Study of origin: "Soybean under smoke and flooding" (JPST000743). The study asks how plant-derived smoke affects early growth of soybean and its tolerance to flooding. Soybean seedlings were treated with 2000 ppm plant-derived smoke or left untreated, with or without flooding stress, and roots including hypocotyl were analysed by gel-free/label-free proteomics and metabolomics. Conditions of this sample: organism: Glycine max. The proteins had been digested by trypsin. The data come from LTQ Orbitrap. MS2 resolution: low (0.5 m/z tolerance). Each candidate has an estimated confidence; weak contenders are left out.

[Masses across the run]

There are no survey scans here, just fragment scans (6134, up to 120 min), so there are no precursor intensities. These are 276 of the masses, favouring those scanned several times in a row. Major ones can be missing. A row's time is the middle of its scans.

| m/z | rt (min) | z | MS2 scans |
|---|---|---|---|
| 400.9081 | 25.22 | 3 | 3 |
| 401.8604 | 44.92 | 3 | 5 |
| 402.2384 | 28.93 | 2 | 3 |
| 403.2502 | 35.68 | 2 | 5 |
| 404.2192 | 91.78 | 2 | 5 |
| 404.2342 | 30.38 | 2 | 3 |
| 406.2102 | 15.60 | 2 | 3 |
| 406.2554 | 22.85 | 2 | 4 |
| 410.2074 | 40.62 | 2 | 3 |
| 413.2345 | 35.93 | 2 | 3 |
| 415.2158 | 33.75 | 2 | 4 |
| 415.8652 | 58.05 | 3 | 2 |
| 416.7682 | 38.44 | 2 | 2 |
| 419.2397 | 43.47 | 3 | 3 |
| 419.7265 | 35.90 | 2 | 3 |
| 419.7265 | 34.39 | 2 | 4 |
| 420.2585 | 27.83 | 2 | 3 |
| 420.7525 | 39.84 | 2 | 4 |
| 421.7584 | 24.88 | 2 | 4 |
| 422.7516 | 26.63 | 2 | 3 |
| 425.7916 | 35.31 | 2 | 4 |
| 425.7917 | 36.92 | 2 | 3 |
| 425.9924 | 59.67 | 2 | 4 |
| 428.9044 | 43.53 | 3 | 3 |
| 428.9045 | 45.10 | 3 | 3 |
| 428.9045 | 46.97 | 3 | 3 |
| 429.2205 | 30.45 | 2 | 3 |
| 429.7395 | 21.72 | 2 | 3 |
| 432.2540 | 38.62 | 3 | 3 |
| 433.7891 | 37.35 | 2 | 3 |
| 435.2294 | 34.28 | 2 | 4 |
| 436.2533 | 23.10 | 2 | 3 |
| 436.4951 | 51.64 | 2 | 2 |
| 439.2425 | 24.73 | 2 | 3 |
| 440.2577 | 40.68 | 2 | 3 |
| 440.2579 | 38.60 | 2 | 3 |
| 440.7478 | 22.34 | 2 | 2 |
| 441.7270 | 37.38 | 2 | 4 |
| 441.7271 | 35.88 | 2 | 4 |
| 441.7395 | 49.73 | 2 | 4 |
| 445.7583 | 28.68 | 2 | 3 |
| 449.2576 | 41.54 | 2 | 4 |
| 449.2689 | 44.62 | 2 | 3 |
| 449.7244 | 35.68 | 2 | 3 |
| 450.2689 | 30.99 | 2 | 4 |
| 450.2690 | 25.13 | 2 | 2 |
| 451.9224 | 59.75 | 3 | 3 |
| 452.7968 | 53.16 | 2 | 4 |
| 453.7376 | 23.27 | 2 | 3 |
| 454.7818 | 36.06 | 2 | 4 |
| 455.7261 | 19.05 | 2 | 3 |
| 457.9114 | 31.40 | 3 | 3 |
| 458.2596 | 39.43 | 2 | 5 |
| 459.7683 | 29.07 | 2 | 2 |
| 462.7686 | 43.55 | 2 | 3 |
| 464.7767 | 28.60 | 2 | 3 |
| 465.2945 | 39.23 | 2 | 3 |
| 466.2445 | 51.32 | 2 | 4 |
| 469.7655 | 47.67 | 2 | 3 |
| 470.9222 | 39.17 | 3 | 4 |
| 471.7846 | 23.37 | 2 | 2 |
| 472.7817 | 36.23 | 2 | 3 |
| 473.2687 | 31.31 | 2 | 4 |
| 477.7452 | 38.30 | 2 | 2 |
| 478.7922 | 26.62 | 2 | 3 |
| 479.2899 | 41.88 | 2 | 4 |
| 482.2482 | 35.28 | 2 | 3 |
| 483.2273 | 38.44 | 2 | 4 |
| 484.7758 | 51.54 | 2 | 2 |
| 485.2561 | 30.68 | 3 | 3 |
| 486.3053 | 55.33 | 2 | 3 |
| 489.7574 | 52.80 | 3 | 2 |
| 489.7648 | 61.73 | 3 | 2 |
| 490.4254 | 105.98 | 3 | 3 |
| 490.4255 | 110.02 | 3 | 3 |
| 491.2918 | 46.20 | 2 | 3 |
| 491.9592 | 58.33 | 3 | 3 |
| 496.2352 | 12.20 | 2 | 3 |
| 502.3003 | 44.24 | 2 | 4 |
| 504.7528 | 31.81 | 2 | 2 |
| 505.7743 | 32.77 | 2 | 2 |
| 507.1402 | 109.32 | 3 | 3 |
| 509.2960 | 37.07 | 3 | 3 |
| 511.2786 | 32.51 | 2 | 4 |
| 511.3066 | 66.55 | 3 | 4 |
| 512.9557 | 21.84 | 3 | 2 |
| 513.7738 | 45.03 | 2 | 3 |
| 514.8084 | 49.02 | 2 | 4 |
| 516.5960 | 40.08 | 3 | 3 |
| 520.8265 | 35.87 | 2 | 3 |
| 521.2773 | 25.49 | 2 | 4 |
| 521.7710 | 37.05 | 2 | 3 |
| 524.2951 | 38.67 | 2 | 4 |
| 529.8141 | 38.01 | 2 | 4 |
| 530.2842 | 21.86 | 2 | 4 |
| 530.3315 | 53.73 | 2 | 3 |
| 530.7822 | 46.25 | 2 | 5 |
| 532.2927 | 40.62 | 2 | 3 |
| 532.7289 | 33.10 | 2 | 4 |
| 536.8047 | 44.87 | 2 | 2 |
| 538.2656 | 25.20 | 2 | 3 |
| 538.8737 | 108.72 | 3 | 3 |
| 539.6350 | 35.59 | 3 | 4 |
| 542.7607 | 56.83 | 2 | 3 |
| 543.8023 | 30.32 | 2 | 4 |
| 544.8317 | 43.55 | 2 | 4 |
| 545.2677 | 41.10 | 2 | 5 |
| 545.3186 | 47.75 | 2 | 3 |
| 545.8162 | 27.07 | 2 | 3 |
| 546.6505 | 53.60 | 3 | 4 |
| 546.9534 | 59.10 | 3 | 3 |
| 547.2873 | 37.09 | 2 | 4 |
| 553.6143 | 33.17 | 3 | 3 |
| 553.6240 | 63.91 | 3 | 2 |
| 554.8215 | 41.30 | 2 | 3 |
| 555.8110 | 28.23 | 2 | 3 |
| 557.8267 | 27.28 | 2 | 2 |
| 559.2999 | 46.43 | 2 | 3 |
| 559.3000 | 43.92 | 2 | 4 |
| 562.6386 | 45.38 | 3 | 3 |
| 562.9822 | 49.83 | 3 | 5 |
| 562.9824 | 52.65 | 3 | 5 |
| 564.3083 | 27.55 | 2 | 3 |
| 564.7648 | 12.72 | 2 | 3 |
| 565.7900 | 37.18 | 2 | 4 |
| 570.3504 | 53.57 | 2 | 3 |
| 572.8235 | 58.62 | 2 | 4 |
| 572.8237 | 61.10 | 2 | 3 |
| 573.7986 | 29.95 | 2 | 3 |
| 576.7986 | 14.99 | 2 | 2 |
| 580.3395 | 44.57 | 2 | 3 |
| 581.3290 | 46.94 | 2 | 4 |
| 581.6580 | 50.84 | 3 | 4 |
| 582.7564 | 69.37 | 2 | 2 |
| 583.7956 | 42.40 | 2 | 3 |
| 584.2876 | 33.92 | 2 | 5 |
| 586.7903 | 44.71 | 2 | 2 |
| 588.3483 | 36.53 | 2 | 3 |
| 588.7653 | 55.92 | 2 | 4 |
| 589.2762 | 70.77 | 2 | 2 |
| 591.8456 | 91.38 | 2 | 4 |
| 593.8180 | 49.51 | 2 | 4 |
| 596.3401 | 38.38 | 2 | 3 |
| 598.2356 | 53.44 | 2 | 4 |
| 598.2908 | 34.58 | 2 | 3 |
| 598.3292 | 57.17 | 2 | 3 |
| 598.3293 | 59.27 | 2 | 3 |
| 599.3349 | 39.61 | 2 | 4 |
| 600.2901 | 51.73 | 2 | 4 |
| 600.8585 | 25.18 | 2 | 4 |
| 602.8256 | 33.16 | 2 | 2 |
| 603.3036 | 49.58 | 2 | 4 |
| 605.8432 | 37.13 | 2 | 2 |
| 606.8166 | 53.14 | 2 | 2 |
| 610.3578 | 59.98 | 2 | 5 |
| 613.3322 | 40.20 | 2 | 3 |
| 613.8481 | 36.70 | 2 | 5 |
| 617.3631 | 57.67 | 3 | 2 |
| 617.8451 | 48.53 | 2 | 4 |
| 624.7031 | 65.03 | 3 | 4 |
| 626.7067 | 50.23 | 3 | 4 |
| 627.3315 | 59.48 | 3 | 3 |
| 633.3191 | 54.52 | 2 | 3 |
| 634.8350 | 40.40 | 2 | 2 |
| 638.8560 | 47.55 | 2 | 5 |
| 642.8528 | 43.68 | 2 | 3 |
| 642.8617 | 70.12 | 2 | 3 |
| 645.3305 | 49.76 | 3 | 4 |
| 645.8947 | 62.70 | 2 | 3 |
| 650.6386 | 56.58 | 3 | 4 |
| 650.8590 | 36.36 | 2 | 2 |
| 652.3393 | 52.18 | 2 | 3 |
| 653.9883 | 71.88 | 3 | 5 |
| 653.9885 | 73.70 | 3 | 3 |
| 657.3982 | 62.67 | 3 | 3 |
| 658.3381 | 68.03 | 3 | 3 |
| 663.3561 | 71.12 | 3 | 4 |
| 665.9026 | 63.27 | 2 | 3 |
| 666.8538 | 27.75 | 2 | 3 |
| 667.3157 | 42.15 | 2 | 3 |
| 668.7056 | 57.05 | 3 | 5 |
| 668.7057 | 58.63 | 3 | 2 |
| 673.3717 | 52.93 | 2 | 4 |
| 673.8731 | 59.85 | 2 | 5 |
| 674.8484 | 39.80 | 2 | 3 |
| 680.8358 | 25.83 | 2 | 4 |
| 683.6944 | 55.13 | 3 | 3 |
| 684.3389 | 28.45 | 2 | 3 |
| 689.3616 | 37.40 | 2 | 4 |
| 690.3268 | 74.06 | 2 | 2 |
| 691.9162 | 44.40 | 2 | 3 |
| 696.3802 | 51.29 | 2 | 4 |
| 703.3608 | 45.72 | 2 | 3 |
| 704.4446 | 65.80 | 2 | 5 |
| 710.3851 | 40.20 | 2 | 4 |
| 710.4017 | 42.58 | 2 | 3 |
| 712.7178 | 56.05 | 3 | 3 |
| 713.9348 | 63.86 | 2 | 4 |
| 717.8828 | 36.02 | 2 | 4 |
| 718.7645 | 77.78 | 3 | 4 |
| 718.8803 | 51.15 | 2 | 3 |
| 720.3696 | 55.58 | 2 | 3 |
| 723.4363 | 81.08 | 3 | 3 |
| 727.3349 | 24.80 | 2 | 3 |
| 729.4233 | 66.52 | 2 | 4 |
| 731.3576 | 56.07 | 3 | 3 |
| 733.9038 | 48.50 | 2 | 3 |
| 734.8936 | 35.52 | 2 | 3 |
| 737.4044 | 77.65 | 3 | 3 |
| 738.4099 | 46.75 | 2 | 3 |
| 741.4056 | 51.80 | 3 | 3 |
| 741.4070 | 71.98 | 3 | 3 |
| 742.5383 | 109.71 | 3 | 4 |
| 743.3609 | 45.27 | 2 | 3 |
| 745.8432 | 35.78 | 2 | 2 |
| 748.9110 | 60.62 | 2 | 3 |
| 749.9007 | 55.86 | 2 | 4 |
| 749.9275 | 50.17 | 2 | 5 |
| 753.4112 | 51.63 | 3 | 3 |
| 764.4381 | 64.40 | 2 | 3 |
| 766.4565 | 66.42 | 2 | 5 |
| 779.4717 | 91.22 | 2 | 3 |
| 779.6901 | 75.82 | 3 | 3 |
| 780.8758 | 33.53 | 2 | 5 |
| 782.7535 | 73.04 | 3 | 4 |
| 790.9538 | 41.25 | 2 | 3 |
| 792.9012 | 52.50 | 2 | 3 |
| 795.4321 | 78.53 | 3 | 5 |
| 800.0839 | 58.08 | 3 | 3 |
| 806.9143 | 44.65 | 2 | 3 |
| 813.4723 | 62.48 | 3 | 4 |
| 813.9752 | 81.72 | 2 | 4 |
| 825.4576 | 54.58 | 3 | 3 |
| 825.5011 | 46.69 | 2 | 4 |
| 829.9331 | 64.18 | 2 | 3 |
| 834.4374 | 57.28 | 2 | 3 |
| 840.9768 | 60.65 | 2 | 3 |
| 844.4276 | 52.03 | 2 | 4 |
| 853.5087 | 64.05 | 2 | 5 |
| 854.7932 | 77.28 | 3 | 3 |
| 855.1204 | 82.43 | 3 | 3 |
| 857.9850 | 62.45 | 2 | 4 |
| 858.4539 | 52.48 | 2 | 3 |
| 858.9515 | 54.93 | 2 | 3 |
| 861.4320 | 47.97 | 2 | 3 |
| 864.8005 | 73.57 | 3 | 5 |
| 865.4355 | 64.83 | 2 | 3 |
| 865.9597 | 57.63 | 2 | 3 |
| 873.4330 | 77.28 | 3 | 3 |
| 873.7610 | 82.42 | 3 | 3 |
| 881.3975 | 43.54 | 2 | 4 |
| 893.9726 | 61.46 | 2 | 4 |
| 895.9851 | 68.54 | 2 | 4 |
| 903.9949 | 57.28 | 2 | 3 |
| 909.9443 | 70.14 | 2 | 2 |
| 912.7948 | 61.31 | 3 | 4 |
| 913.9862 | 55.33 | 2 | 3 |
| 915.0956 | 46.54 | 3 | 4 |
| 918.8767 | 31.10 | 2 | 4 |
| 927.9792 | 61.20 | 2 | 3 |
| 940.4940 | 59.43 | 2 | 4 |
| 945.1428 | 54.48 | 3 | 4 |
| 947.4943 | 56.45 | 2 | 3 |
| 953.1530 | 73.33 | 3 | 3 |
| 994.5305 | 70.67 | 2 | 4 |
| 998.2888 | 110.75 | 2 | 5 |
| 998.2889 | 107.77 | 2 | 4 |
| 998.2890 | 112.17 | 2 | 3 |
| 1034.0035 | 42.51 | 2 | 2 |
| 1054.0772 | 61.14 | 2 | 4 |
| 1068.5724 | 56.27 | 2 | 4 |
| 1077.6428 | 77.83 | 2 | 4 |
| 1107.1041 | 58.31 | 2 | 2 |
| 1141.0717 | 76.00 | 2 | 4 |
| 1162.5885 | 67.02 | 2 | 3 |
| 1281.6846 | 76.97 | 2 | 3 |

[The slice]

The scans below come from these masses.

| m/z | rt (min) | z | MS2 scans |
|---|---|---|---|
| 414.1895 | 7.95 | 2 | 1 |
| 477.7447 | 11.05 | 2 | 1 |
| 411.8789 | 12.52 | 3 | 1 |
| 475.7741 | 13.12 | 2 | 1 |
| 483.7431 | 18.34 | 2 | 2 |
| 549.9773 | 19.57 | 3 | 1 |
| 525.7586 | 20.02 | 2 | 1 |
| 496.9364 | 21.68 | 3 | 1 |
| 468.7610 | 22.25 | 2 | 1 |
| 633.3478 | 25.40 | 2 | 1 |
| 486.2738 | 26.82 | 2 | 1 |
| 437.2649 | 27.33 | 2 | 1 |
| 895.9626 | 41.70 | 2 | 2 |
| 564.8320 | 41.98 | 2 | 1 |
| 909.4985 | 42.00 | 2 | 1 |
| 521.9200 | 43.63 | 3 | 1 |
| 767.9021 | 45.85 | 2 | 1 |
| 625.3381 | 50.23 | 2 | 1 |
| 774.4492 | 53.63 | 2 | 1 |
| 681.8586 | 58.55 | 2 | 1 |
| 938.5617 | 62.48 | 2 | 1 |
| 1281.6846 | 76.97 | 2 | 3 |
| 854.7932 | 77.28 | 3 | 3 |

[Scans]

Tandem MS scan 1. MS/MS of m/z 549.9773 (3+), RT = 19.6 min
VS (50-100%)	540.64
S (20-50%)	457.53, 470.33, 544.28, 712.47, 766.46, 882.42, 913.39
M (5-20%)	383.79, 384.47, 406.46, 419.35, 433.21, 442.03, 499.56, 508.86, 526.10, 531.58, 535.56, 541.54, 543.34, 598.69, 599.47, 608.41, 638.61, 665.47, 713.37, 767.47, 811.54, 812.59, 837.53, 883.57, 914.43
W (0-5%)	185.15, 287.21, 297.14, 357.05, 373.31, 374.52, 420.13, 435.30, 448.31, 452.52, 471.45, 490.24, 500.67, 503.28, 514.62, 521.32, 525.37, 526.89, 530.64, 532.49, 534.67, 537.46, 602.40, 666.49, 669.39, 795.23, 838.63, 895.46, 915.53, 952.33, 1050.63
Matched peaks:
- 669.39: y6
- 766.46: y7 +P
- 383.79: y7++
- 837.53: y8 +A
- 419.35: y8++
- 525.37: y10++ +LV
- 712.47: b6
- 811.54: b7 +V
- 406.46: b7++
- 882.42: b8 +A
- 442.03: b8++
- 1050.63: b10 +PA
- 433.21: b8-H2O++ or b8-NH3++
- 470.33: y4 or b4
- 544.28: precursor-H2O+++
- 713.37: b6 isotope
- 767.47: y7 isotope
- 812.59: b7 isotope
- 838.63: y8 isotope
- 883.57: b8 isotope
Candidate sequences:
* RSEPELVAPAKPTPR (prob. 0.99)

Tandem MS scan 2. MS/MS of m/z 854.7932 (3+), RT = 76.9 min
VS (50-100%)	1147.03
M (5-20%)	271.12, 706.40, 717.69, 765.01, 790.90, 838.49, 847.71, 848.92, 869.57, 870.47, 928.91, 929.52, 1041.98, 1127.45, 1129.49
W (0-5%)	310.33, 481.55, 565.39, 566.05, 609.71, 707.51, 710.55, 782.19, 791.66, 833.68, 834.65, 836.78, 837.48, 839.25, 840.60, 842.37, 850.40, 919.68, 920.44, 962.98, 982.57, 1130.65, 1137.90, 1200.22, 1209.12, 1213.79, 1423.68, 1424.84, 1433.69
Matched peaks:
- 706.40: y6
- 869.57: y7 +Y
- 982.57: y8 +I
- 1129.49: y9 +F
- 962.98: y16++
- 1147.03: y20++
- 271.12: b3 +NGV
- 837.48: b9
- 717.69: b14++
- 790.90: b15++ +F
- 847.71: b16++ +I
- 928.91: b17++ +Y
- 1127.45: b21++
- 1209.12: b22++ +Y
- 838.49: b16-H2O++
- 1041.98: b19++ or y18++
- 707.51: y6 isotope
- 870.47: y7 isotope
- 1130.65: y9 isotope
Candidate sequences:
* NGVPIGTPTPLSWLFIYPEGIYK (prob. 0.90)

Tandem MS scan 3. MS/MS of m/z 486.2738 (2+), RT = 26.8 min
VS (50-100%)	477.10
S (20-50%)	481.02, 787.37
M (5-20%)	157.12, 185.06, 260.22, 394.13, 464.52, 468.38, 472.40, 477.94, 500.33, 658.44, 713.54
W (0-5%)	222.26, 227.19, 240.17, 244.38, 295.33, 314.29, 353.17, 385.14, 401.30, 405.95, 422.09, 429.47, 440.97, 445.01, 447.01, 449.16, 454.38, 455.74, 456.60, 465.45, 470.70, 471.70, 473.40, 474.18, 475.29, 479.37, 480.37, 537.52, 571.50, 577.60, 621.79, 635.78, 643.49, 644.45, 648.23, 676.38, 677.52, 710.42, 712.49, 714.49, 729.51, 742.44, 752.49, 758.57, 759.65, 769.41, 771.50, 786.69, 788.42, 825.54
Matched peaks:
- 260.22: y2 +LK
- 472.40: y4 +PD
- 571.50: y5 +V
- 658.44: y6 +S
- 787.37: y7 +E
- 185.06: b2 +AI
- 314.29: b3 +E
- 500.33: b5 +SV
- 454.38: y4-H2O
- 769.41: y7-H2O
- 157.12: a2
- 477.10: precursor-H2O++
- 473.40: y4 isotope
- 788.42: y7 isotope
Candidate sequences:
* AIESVPDLK (prob. 0.99)

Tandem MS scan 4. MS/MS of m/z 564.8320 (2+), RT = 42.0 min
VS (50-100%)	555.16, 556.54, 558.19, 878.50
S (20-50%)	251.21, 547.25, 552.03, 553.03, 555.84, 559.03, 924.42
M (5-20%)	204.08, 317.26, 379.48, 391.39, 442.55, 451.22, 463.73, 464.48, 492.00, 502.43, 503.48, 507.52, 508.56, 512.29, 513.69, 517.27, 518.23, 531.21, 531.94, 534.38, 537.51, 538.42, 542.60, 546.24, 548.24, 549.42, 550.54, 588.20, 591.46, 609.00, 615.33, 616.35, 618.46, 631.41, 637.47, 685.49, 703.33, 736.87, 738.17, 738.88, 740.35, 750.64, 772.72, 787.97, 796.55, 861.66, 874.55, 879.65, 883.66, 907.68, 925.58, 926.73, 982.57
Matched peaks:
- 391.39: y3 +PFK
- 538.42: y4 +F
- 637.47: y5 +V
- 750.64: y6 +I
- 878.50: y7 +Q
- 508.56: y8++ +H
- 251.21: b2 +LH
- 379.48: b3 +Q
- 591.46: b5 +IV
- 982.57: b8 +FPF
- 861.66: y7-NH3
- 555.84: precursor-H2O++
- 879.65: y7 isotope
Candidate sequences:
* LHQIVFPFK (prob. 0.98)

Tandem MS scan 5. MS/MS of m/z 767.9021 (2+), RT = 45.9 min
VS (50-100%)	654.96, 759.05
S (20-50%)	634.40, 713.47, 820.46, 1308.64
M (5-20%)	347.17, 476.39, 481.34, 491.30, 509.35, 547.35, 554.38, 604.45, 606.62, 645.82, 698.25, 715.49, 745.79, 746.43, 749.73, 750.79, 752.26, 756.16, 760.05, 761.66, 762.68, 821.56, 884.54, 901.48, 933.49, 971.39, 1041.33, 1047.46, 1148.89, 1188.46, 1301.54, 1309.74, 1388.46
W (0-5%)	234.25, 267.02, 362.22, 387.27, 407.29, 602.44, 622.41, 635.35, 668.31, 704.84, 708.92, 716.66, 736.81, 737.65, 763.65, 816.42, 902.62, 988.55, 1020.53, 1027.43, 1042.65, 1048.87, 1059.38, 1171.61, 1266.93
Matched peaks:
- 234.25: y2 +SK
- 347.17: y3 +L
- 476.39: y4 +E
- 547.35: y5 +A
- 634.40: y6 +S
- 820.46: y7 +W
- 933.49: y8 +L
- 1047.46: y9 +N
- 1308.64: y11 +C[Carbamidomethyl]T
- 654.96: y11++
- 387.27: b3 +ILC[Carbamidomethyl]
- 602.44: b5 +TN
- 715.49: b6 +L
- 901.48: b7 +W
- 988.55: b8 +S
- 1188.46: b10 +AE
- 1301.54: b11 +L
- 884.54: b7-NH3
- 1042.65: b9-NH3
- 1171.61: b10-NH3
- 759.05: precursor-H2O++
- 635.35: y6 isotope
- 716.66: b6 isotope
- 821.56: y7 isotope
- 902.62: b7 isotope
- 1309.74: y11 isotope
Candidate sequences:
* ILC[Carbamidomethyl]TNLWSAELSK (prob. 0.50)
* IIC[Carbamidomethyl]TNLWSAELSK (prob. 0.50)
The I/L forms fit the peaks equally well.

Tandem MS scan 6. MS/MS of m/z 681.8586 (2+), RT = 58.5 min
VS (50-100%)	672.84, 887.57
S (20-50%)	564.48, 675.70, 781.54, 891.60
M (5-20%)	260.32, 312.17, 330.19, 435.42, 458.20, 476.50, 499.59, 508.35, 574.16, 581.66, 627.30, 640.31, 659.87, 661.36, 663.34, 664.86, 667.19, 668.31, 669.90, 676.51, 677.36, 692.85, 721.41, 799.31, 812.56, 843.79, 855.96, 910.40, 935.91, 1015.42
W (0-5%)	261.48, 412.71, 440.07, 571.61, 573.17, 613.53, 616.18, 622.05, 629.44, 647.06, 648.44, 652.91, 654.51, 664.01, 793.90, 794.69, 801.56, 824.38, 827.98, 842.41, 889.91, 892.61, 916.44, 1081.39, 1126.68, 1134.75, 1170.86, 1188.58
Matched peaks:
- 435.42: y3 +FLR
- 564.48: y4 +E
- 677.36: y5 +L
- 887.57: y7 +PL
- 508.35: y8++ +Q
- 574.16: y9++ +M
- 476.50: b4
- 573.17: b5 +P
- 799.31: b7 +LL
- 1188.58: b10 +EFL
- 330.19: b3-H2O
- 458.20: b4-H2O
- 668.31: b6-H2O
- 781.54: b7-H2O
- 910.40: b8-H2O
- 672.84: precursor-H2O++
Candidate sequences:
* ESMQPLLEFLR (prob. 0.99)

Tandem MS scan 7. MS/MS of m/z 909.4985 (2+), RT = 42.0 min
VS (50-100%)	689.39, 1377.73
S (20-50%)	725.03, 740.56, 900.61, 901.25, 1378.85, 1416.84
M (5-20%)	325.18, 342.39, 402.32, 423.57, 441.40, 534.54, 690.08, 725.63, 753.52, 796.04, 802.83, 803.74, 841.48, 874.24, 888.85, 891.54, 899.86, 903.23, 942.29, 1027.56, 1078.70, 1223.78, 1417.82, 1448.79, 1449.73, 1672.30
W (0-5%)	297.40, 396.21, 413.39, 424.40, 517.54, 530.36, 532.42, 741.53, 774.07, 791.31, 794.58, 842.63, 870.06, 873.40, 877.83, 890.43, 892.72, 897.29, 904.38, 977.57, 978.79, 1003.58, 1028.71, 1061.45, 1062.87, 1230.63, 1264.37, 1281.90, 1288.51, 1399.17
Matched peaks:
- 402.32: y4
- 530.36: y5 +Q
- 740.56: y7 +PI
- 841.48: y8 +T
- 1027.56: y9 +W
- 1223.78: y11 +PV
- 1377.73: y13 +PG
- 689.39: y13++
- 1448.79: y14 +A
- 725.03: y14++
- 441.40: b5
- 977.57: b10
- 1078.70: b11 +T
- 1416.84: b14 +PIQ
- 342.39: a4
- 413.39: a5
- 900.61: precursor-H2O++
- 741.53: y7 isotope
- 842.63: y8 isotope
- 1028.71: y9 isotope
- 1378.85: y13 isotope
- 1417.82: b14 isotope
- 1449.73: y14 isotope
Candidate sequences:
* VNGVAPGPVWTPIQPASK (prob. 0.99)

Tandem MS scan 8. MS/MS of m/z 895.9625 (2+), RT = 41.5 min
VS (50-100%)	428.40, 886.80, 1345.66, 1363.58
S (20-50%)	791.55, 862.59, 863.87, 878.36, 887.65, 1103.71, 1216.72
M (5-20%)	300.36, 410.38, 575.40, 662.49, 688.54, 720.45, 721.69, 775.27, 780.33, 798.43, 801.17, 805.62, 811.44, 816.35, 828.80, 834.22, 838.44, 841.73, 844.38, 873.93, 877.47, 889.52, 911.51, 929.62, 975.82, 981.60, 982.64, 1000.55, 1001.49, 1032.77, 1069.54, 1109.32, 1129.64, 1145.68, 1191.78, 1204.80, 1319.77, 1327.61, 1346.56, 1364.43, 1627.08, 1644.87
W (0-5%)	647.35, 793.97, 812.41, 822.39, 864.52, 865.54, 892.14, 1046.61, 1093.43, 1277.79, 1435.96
Matched peaks:
- 428.40: y4
- 575.40: y5 +F
- 662.49: y6 +S
- 791.55: y7 +E
- 862.59: y8 +A
- 1046.61: y10 +AL
- 1103.71: y11 +G
- 1204.80: y12 +T
- 1319.77: y13 +D
- 688.54: b7
- 929.62: b10 +GAL
- 1000.55: b11 +A
- 1129.64: b12 +E
- 1216.72: b13 +S
- 1644.87: b17
- 410.38: y4-H2O
- 793.97: y16-H2O++
- 798.43: b9-H2O
- 911.51: b10-H2O
- 982.64: b11-H2O
- 886.80: precursor-H2O++
- 1001.49: b11 isotope
Candidate sequences:
* VSTAIDTGALAESFPPSK (prob. 0.99)

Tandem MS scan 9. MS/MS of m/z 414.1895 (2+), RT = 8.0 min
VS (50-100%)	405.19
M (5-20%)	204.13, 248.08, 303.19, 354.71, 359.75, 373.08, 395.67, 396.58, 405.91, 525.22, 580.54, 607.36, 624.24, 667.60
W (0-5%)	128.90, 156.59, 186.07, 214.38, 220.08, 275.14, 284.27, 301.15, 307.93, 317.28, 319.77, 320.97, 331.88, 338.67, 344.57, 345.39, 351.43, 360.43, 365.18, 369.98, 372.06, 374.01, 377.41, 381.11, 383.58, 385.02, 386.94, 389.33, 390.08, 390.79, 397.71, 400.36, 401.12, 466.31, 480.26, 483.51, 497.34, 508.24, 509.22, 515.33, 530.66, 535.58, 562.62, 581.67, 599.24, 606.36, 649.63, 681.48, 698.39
Matched peaks:
- 204.13: y2 +GK
- 303.19: y3 +V
- 466.31: y4 +Y
- 248.08: b2 +C[Carbamidomethyl]S
- 525.22: b4 +NY
- 624.24: b5 +V
- 508.24: b4-NH3
- 220.08: a2
- 405.19: precursor-H2O++
- 509.22: b4-NH3 isotope
Candidate sequences:
* C[Carbamidomethyl]SNYVGK (prob. 0.99)

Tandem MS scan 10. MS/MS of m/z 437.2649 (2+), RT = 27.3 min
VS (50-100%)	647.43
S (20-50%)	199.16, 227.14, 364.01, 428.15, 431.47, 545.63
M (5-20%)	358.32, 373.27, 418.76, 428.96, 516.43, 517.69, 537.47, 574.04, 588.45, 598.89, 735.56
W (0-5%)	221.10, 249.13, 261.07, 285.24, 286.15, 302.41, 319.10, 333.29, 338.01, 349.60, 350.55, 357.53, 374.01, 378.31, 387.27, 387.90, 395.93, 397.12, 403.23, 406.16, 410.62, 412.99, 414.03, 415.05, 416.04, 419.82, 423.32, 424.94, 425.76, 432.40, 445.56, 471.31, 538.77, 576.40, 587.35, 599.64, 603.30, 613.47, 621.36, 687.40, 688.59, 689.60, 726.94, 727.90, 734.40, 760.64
Matched peaks:
- 516.43: y5
- 647.43: y6 +M
- 227.14: b2 +LI
- 358.32: b3 +M
- 613.47: b6 +AAI
- 199.16: a2
- 428.15: precursor-H2O++
Candidate sequences:
* LIMAAINK (prob. 0.99)

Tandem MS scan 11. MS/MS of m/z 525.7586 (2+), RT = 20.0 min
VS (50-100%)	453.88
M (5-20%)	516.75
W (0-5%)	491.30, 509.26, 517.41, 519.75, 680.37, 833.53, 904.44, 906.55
Matched peaks:
- 517.41: y5
- 906.55: y8 +PEY
- 453.88: y8++
- 833.53: b8
- 904.44: b9 +A
- 516.75: precursor-H2O++
Candidate sequences:
* GSPEYDALAK (prob. 0.99)

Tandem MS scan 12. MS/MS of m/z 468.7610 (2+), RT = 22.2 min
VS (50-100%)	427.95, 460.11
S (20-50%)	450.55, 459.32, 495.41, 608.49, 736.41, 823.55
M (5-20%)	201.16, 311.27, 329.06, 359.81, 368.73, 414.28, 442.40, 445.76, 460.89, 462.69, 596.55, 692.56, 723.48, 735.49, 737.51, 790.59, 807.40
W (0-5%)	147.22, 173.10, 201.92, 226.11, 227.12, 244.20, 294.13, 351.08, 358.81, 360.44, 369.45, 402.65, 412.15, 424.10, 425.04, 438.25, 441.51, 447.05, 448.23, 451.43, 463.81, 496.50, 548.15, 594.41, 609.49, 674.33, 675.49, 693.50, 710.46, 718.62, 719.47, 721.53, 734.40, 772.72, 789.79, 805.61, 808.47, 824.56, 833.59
Matched peaks:
- 147.22: y1 +K
- 438.25: y4 +SGF
- 495.41: y5 +G
- 608.49: y6 +L
- 736.41: y7 +Q
- 368.73: y7++
- 823.55: y8 +S
- 201.16: b2 +IS
- 442.40: b4 +QL
- 790.59: b8
- 719.47: y7-NH3
- 359.81: y7-H2O++
- 805.61: y8-H2O
- 311.27: b3-H2O
- 460.11: precursor-H2O++
- 496.50: y5 isotope
- 609.49: y6 isotope
- 737.51: y7 isotope
- 824.56: y8 isotope
Candidate sequences:
* ISQLGSGFK (prob. 0.99)

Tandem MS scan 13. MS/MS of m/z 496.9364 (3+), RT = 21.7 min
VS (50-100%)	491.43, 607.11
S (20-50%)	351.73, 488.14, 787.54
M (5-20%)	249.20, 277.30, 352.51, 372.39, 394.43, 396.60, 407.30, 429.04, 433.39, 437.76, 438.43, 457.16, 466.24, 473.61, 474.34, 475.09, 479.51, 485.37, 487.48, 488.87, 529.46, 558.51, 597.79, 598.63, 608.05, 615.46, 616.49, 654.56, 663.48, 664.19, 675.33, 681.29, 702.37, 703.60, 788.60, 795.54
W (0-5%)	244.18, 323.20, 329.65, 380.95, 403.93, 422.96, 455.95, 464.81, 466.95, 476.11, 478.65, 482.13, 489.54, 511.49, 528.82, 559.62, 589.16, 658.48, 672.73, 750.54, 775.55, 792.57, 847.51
Matched peaks:
- 244.18: y2 +PK
- 372.39: y3 +K
- 558.51: y4 +W
- 615.46: y5 +G
- 702.37: y6 +S
- 351.73: y6++
- 607.11: y10++
- 277.30: b2 +YL
- 433.39: b3 +R
- 658.48: b5 +PQ
- 787.54: b6 +E
- 394.43: b6++
- 437.76: b7++ +S
- 466.24: b8++ +G
- 249.20: a2
- 491.43: precursor-H2O+++
- 616.49: y5 isotope
- 788.60: b6 isotope
Candidate sequences:
* YLRPQESGWKPK (prob. 0.99)

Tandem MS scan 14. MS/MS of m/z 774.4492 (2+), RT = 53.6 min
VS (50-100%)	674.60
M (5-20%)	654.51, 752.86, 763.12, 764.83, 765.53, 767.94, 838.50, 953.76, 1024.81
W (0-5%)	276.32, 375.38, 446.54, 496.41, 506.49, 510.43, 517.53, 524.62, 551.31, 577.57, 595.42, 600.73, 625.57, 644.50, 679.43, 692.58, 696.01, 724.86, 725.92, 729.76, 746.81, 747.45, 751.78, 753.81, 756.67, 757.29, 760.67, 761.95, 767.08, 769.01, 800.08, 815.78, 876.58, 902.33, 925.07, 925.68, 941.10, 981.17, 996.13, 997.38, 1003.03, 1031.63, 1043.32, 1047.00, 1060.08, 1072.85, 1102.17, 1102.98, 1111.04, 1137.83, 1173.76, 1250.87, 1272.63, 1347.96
Matched peaks:
- 446.54: y4
- 517.53: y5 +A
- 654.51: y6 +H
- 767.94: y7 +I
- 838.50: y8 +A
- 953.76: y9 +D
- 1024.81: y10 +A
- 1137.83: y11 +L
- 1347.96: y13 +PL
- 674.60: y13++
- 595.42: b6
- 1031.63: b10
- 1173.76: b12 +AA
- 765.53: precursor-H2O++
- 769.01: y7 isotope
Candidate sequences:
* TVPLLADAIHAAVTR (prob. 0.99)

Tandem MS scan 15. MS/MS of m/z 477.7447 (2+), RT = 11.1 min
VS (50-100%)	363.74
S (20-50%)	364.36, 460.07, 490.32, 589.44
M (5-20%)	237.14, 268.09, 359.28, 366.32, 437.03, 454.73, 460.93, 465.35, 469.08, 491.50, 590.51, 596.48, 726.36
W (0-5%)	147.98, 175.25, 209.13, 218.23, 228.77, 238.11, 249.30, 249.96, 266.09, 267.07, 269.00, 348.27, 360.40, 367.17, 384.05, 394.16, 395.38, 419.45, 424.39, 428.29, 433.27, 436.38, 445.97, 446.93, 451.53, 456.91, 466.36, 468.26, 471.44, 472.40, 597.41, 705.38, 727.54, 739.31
Matched peaks:
- 175.25: y1 +R
- 359.28: y3 +PS
- 490.32: y4 +M
- 589.44: y5 +V
- 726.36: y6 +H
- 363.74: y6++
- 428.29: y7++ +E
- 366.32: b3 +VEH
- 465.35: b4 +V
- 596.48: b5 +M
- 348.27: b3-H2O
- 469.08: precursor-H2O++
- 360.40: y3 isotope
- 367.17: b3 isotope
- 466.36: b4 isotope
- 491.50: y4 isotope
- 590.51: y5 isotope
- 597.41: b5 isotope
- 727.54: y6 isotope
Candidate sequences:
* VEHVMPSR (prob. 0.99)

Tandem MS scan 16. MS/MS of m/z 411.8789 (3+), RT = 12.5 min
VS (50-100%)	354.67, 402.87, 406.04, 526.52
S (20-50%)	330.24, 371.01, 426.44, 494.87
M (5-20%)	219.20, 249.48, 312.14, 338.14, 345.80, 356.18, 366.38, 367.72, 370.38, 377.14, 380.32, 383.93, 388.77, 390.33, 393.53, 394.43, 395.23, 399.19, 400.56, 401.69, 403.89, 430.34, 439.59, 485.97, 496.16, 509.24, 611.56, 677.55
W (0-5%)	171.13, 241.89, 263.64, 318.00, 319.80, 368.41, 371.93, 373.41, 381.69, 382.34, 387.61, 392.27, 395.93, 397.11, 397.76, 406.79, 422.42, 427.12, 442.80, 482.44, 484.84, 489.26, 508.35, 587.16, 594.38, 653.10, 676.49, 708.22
Matched peaks:
- 338.14: y2 +YR
- 482.44: y4 +SG
- 611.56: y5 +E
- 354.67: y6++ +P
- 496.16: y9++ +PSV
- 526.52: b5
- 406.04: precursor-H2O+++
Candidate sequences:
* NKPSVPESGYR (prob. 0.99)

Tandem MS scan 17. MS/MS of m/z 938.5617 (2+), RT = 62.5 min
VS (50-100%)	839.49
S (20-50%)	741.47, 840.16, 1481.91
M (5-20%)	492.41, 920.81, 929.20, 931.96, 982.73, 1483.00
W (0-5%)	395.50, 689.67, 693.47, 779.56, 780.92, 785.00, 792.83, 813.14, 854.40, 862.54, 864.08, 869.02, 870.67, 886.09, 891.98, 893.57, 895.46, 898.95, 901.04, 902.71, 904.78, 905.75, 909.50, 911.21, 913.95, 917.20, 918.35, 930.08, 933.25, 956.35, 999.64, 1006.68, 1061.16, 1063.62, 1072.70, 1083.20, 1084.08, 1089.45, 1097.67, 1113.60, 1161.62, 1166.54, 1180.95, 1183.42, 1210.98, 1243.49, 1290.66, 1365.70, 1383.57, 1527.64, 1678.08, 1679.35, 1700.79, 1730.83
Matched peaks:
- 982.73: y10
- 1097.67: y11 +D
- 1481.91: y15
- 741.47: y15++
- 839.49: y17++ +PV
- 395.50: b4
- 492.41: b5 +P
- 779.56: b8 +SSI
- 929.20: precursor-H2O++
- 1483.00: y15 isotope
Candidate sequences:
* VVPVPSSIDPAVAASIILK (prob. 0.90)

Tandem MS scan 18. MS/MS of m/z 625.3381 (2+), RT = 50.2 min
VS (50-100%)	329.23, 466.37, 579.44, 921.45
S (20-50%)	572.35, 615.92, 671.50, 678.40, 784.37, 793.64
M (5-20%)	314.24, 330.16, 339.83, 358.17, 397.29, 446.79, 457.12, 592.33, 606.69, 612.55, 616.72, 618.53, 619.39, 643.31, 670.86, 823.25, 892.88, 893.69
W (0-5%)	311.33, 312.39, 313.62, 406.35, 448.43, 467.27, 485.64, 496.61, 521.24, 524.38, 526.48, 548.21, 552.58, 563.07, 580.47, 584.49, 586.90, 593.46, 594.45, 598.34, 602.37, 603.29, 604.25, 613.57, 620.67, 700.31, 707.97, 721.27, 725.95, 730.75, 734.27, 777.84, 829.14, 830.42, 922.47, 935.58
Matched peaks:
- 329.23: y3 +PGR
- 466.37: y4 +H
- 579.44: y5 +L
- 678.40: y6 +V
- 339.83: y6++
- 793.64: y7 +D
- 446.79: y8++ +V
- 358.17: b3 +[Gln->pyro-Glu]-QFV
- 457.12: b4 +V
- 572.35: b5 +D
- 671.50: b6 +V
- 784.37: b7 +L
- 921.45: b8 +H
- 615.92: precursor-H2O++
- 467.27: y4 isotope
- 580.47: y5 isotope
- 922.47: b8 isotope
Candidate sequences:
* [Gln->pyro-Glu]-QFVVDVLHPGR (prob. 0.99)

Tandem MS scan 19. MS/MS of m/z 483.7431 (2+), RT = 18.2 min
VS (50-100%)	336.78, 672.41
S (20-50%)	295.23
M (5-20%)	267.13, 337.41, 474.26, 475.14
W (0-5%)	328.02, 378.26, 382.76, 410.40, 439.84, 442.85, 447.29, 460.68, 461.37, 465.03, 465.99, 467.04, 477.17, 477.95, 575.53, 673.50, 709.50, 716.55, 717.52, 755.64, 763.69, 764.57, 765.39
Matched peaks:
- 447.29: y4
- 672.41: y6 +PQ
- 336.78: y6++
- 295.23: b2 +FF
- 267.13: a2
- 475.14: precursor-H2O++
- 673.50: y6 isotope
Candidate sequences:
* FFPQNSAR (prob. 0.99)

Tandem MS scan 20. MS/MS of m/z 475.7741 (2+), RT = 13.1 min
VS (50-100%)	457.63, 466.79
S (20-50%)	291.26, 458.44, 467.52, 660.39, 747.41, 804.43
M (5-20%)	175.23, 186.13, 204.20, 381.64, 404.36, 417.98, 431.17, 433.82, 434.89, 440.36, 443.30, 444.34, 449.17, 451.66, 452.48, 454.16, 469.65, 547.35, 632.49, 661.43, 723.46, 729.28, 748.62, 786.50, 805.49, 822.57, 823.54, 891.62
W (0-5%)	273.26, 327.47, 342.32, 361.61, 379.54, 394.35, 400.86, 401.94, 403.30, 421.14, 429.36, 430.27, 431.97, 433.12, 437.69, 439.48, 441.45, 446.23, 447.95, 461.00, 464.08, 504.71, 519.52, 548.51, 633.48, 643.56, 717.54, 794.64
Matched peaks:
- 204.20: y2 +GK
- 291.26: y3 +S
- 404.36: y4 +L
- 723.46: y7 +VGY
- 547.35: b5
- 660.39: b6 +L
- 747.41: b7 +S
- 804.43: b8 +G
- 186.13: y2-H2O
- 273.26: y3-H2O
- 786.50: b8-H2O
- 466.79: precursor-H2O++
- 548.51: b5 isotope
- 661.43: b6 isotope
- 805.49: b8 isotope
Candidate sequences:
* RAVGYLSGK (prob. 0.99)

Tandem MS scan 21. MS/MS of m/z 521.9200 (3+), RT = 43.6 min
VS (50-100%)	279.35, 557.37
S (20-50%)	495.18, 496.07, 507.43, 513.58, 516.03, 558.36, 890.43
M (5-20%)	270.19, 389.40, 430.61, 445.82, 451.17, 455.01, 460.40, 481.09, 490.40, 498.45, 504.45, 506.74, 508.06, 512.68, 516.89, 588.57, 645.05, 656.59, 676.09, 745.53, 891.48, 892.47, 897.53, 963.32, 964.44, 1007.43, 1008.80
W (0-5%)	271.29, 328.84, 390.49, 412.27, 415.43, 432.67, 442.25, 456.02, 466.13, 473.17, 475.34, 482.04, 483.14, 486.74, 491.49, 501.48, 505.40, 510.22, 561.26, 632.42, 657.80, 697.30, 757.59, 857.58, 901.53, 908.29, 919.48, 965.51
Matched peaks: none made
Candidate sequences: unidentified

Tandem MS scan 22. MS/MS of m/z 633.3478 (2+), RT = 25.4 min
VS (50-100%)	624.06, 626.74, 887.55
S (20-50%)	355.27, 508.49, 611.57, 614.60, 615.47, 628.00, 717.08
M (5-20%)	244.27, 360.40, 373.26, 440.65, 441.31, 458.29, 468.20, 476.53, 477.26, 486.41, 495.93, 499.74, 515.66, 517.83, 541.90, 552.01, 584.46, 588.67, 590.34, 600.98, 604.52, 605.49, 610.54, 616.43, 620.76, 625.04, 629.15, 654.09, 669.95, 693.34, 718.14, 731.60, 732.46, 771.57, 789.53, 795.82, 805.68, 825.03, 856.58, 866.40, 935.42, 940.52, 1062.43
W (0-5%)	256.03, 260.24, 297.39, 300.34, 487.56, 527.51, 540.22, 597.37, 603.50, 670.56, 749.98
Matched peaks:
- 477.26: y4
- 590.34: y5 +I
- 887.55: y8 +PTV
- 508.49: y9++ +K
- 789.53: b7
- 1062.43: b9 +WS
- 458.29: b4-H2O
- 771.57: b7-H2O
- 624.06: precursor-H2O++
Candidate sequences:
* YSKPTVIWSGK (prob. 0.99)

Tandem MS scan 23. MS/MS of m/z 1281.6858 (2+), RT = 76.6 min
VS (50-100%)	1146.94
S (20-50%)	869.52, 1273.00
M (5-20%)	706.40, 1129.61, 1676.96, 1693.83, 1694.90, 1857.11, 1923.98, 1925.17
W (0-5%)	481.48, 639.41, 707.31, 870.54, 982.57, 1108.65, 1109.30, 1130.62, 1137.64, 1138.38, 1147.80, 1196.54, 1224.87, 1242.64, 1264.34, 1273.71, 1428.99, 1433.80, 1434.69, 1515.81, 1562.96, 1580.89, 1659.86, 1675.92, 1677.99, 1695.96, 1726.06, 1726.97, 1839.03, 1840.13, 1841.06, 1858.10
The same neutral mass as scan 2, at another charge and at about the same time. Shared peaks include scan 2's y6, y7, y8, y9 and y20++.
Matched peaks:
- 706.40: y6
- 869.52: y7 +Y
- 982.57: y8 +I
- 1129.61: y9 +F
- 1242.64: y10 +L
- 1923.98: y16
- 1146.94: y20++
- 1196.54: y21++ +V
- 639.41: b7
- 1433.80: b14
- 1580.89: b15 +F
- 1693.83: b16 +I
- 1857.11: b17 +Y
- 1137.64: y20-H2O++
- 1675.92: b16-H2O
- 1676.96: b16-NH3
- 1839.03: b17-H2O
- 1840.13: b17-NH3
- 1273.00: precursor-H2O++
- 707.31: y6 isotope
- 870.54: y7 isotope
- 1130.62: y9 isotope
- 1434.69: b14 isotope
- 1677.99: b16-NH3 isotope
- 1694.90: b16 isotope
- 1841.06: b17-NH3 isotope
- 1858.10: b17 isotope
- 1925.17: y16 isotope
Candidate sequences:
* NGVPIGTPTPLSWLFIYPEGIYK (prob. 0.99)

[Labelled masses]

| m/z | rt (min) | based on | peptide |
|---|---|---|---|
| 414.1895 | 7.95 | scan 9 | C[Carbamidomethyl]SNYVGK |
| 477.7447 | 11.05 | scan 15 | VEHVMPSR |
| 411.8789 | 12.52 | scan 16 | NKPSVPESGYR |
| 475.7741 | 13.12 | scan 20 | RAVGYLSGK |
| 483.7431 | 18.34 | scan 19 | FFPQNSAR |
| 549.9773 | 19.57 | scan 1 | RSEPELVAPAKPTPR |
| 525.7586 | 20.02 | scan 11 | GSPEYDALAK |
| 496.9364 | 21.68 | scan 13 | YLRPQESGWKPK |
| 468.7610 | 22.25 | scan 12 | ISQLGSGFK |
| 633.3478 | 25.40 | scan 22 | YSKPTVIWSGK |
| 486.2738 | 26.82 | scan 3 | AIESVPDLK |
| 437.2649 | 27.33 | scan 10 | LIMAAINK |
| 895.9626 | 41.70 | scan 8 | VSTAIDTGALAESFPPSK |
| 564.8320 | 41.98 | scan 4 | LHQIVFPFK |
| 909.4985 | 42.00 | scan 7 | VNGVAPGPVWTPIQPASK |
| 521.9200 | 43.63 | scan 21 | unlabelled |
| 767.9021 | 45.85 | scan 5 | ILC[Carbamidomethyl]TNLWSAELSK (I or L uncertain) |
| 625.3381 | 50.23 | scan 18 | [Gln->pyro-Glu]-QFVVDVLHPGR |
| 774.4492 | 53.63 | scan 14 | TVPLLADAIHAAVTR |
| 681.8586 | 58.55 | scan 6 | ESMQPLLEFLR |
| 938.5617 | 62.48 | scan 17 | VVPVPSSIDPAVAASIILK |
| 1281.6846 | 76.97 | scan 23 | NGVPIGTPTPLSWLFIYPEGIYK |
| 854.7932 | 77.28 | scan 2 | NGVPIGTPTPLSWLFIYPEGIYK |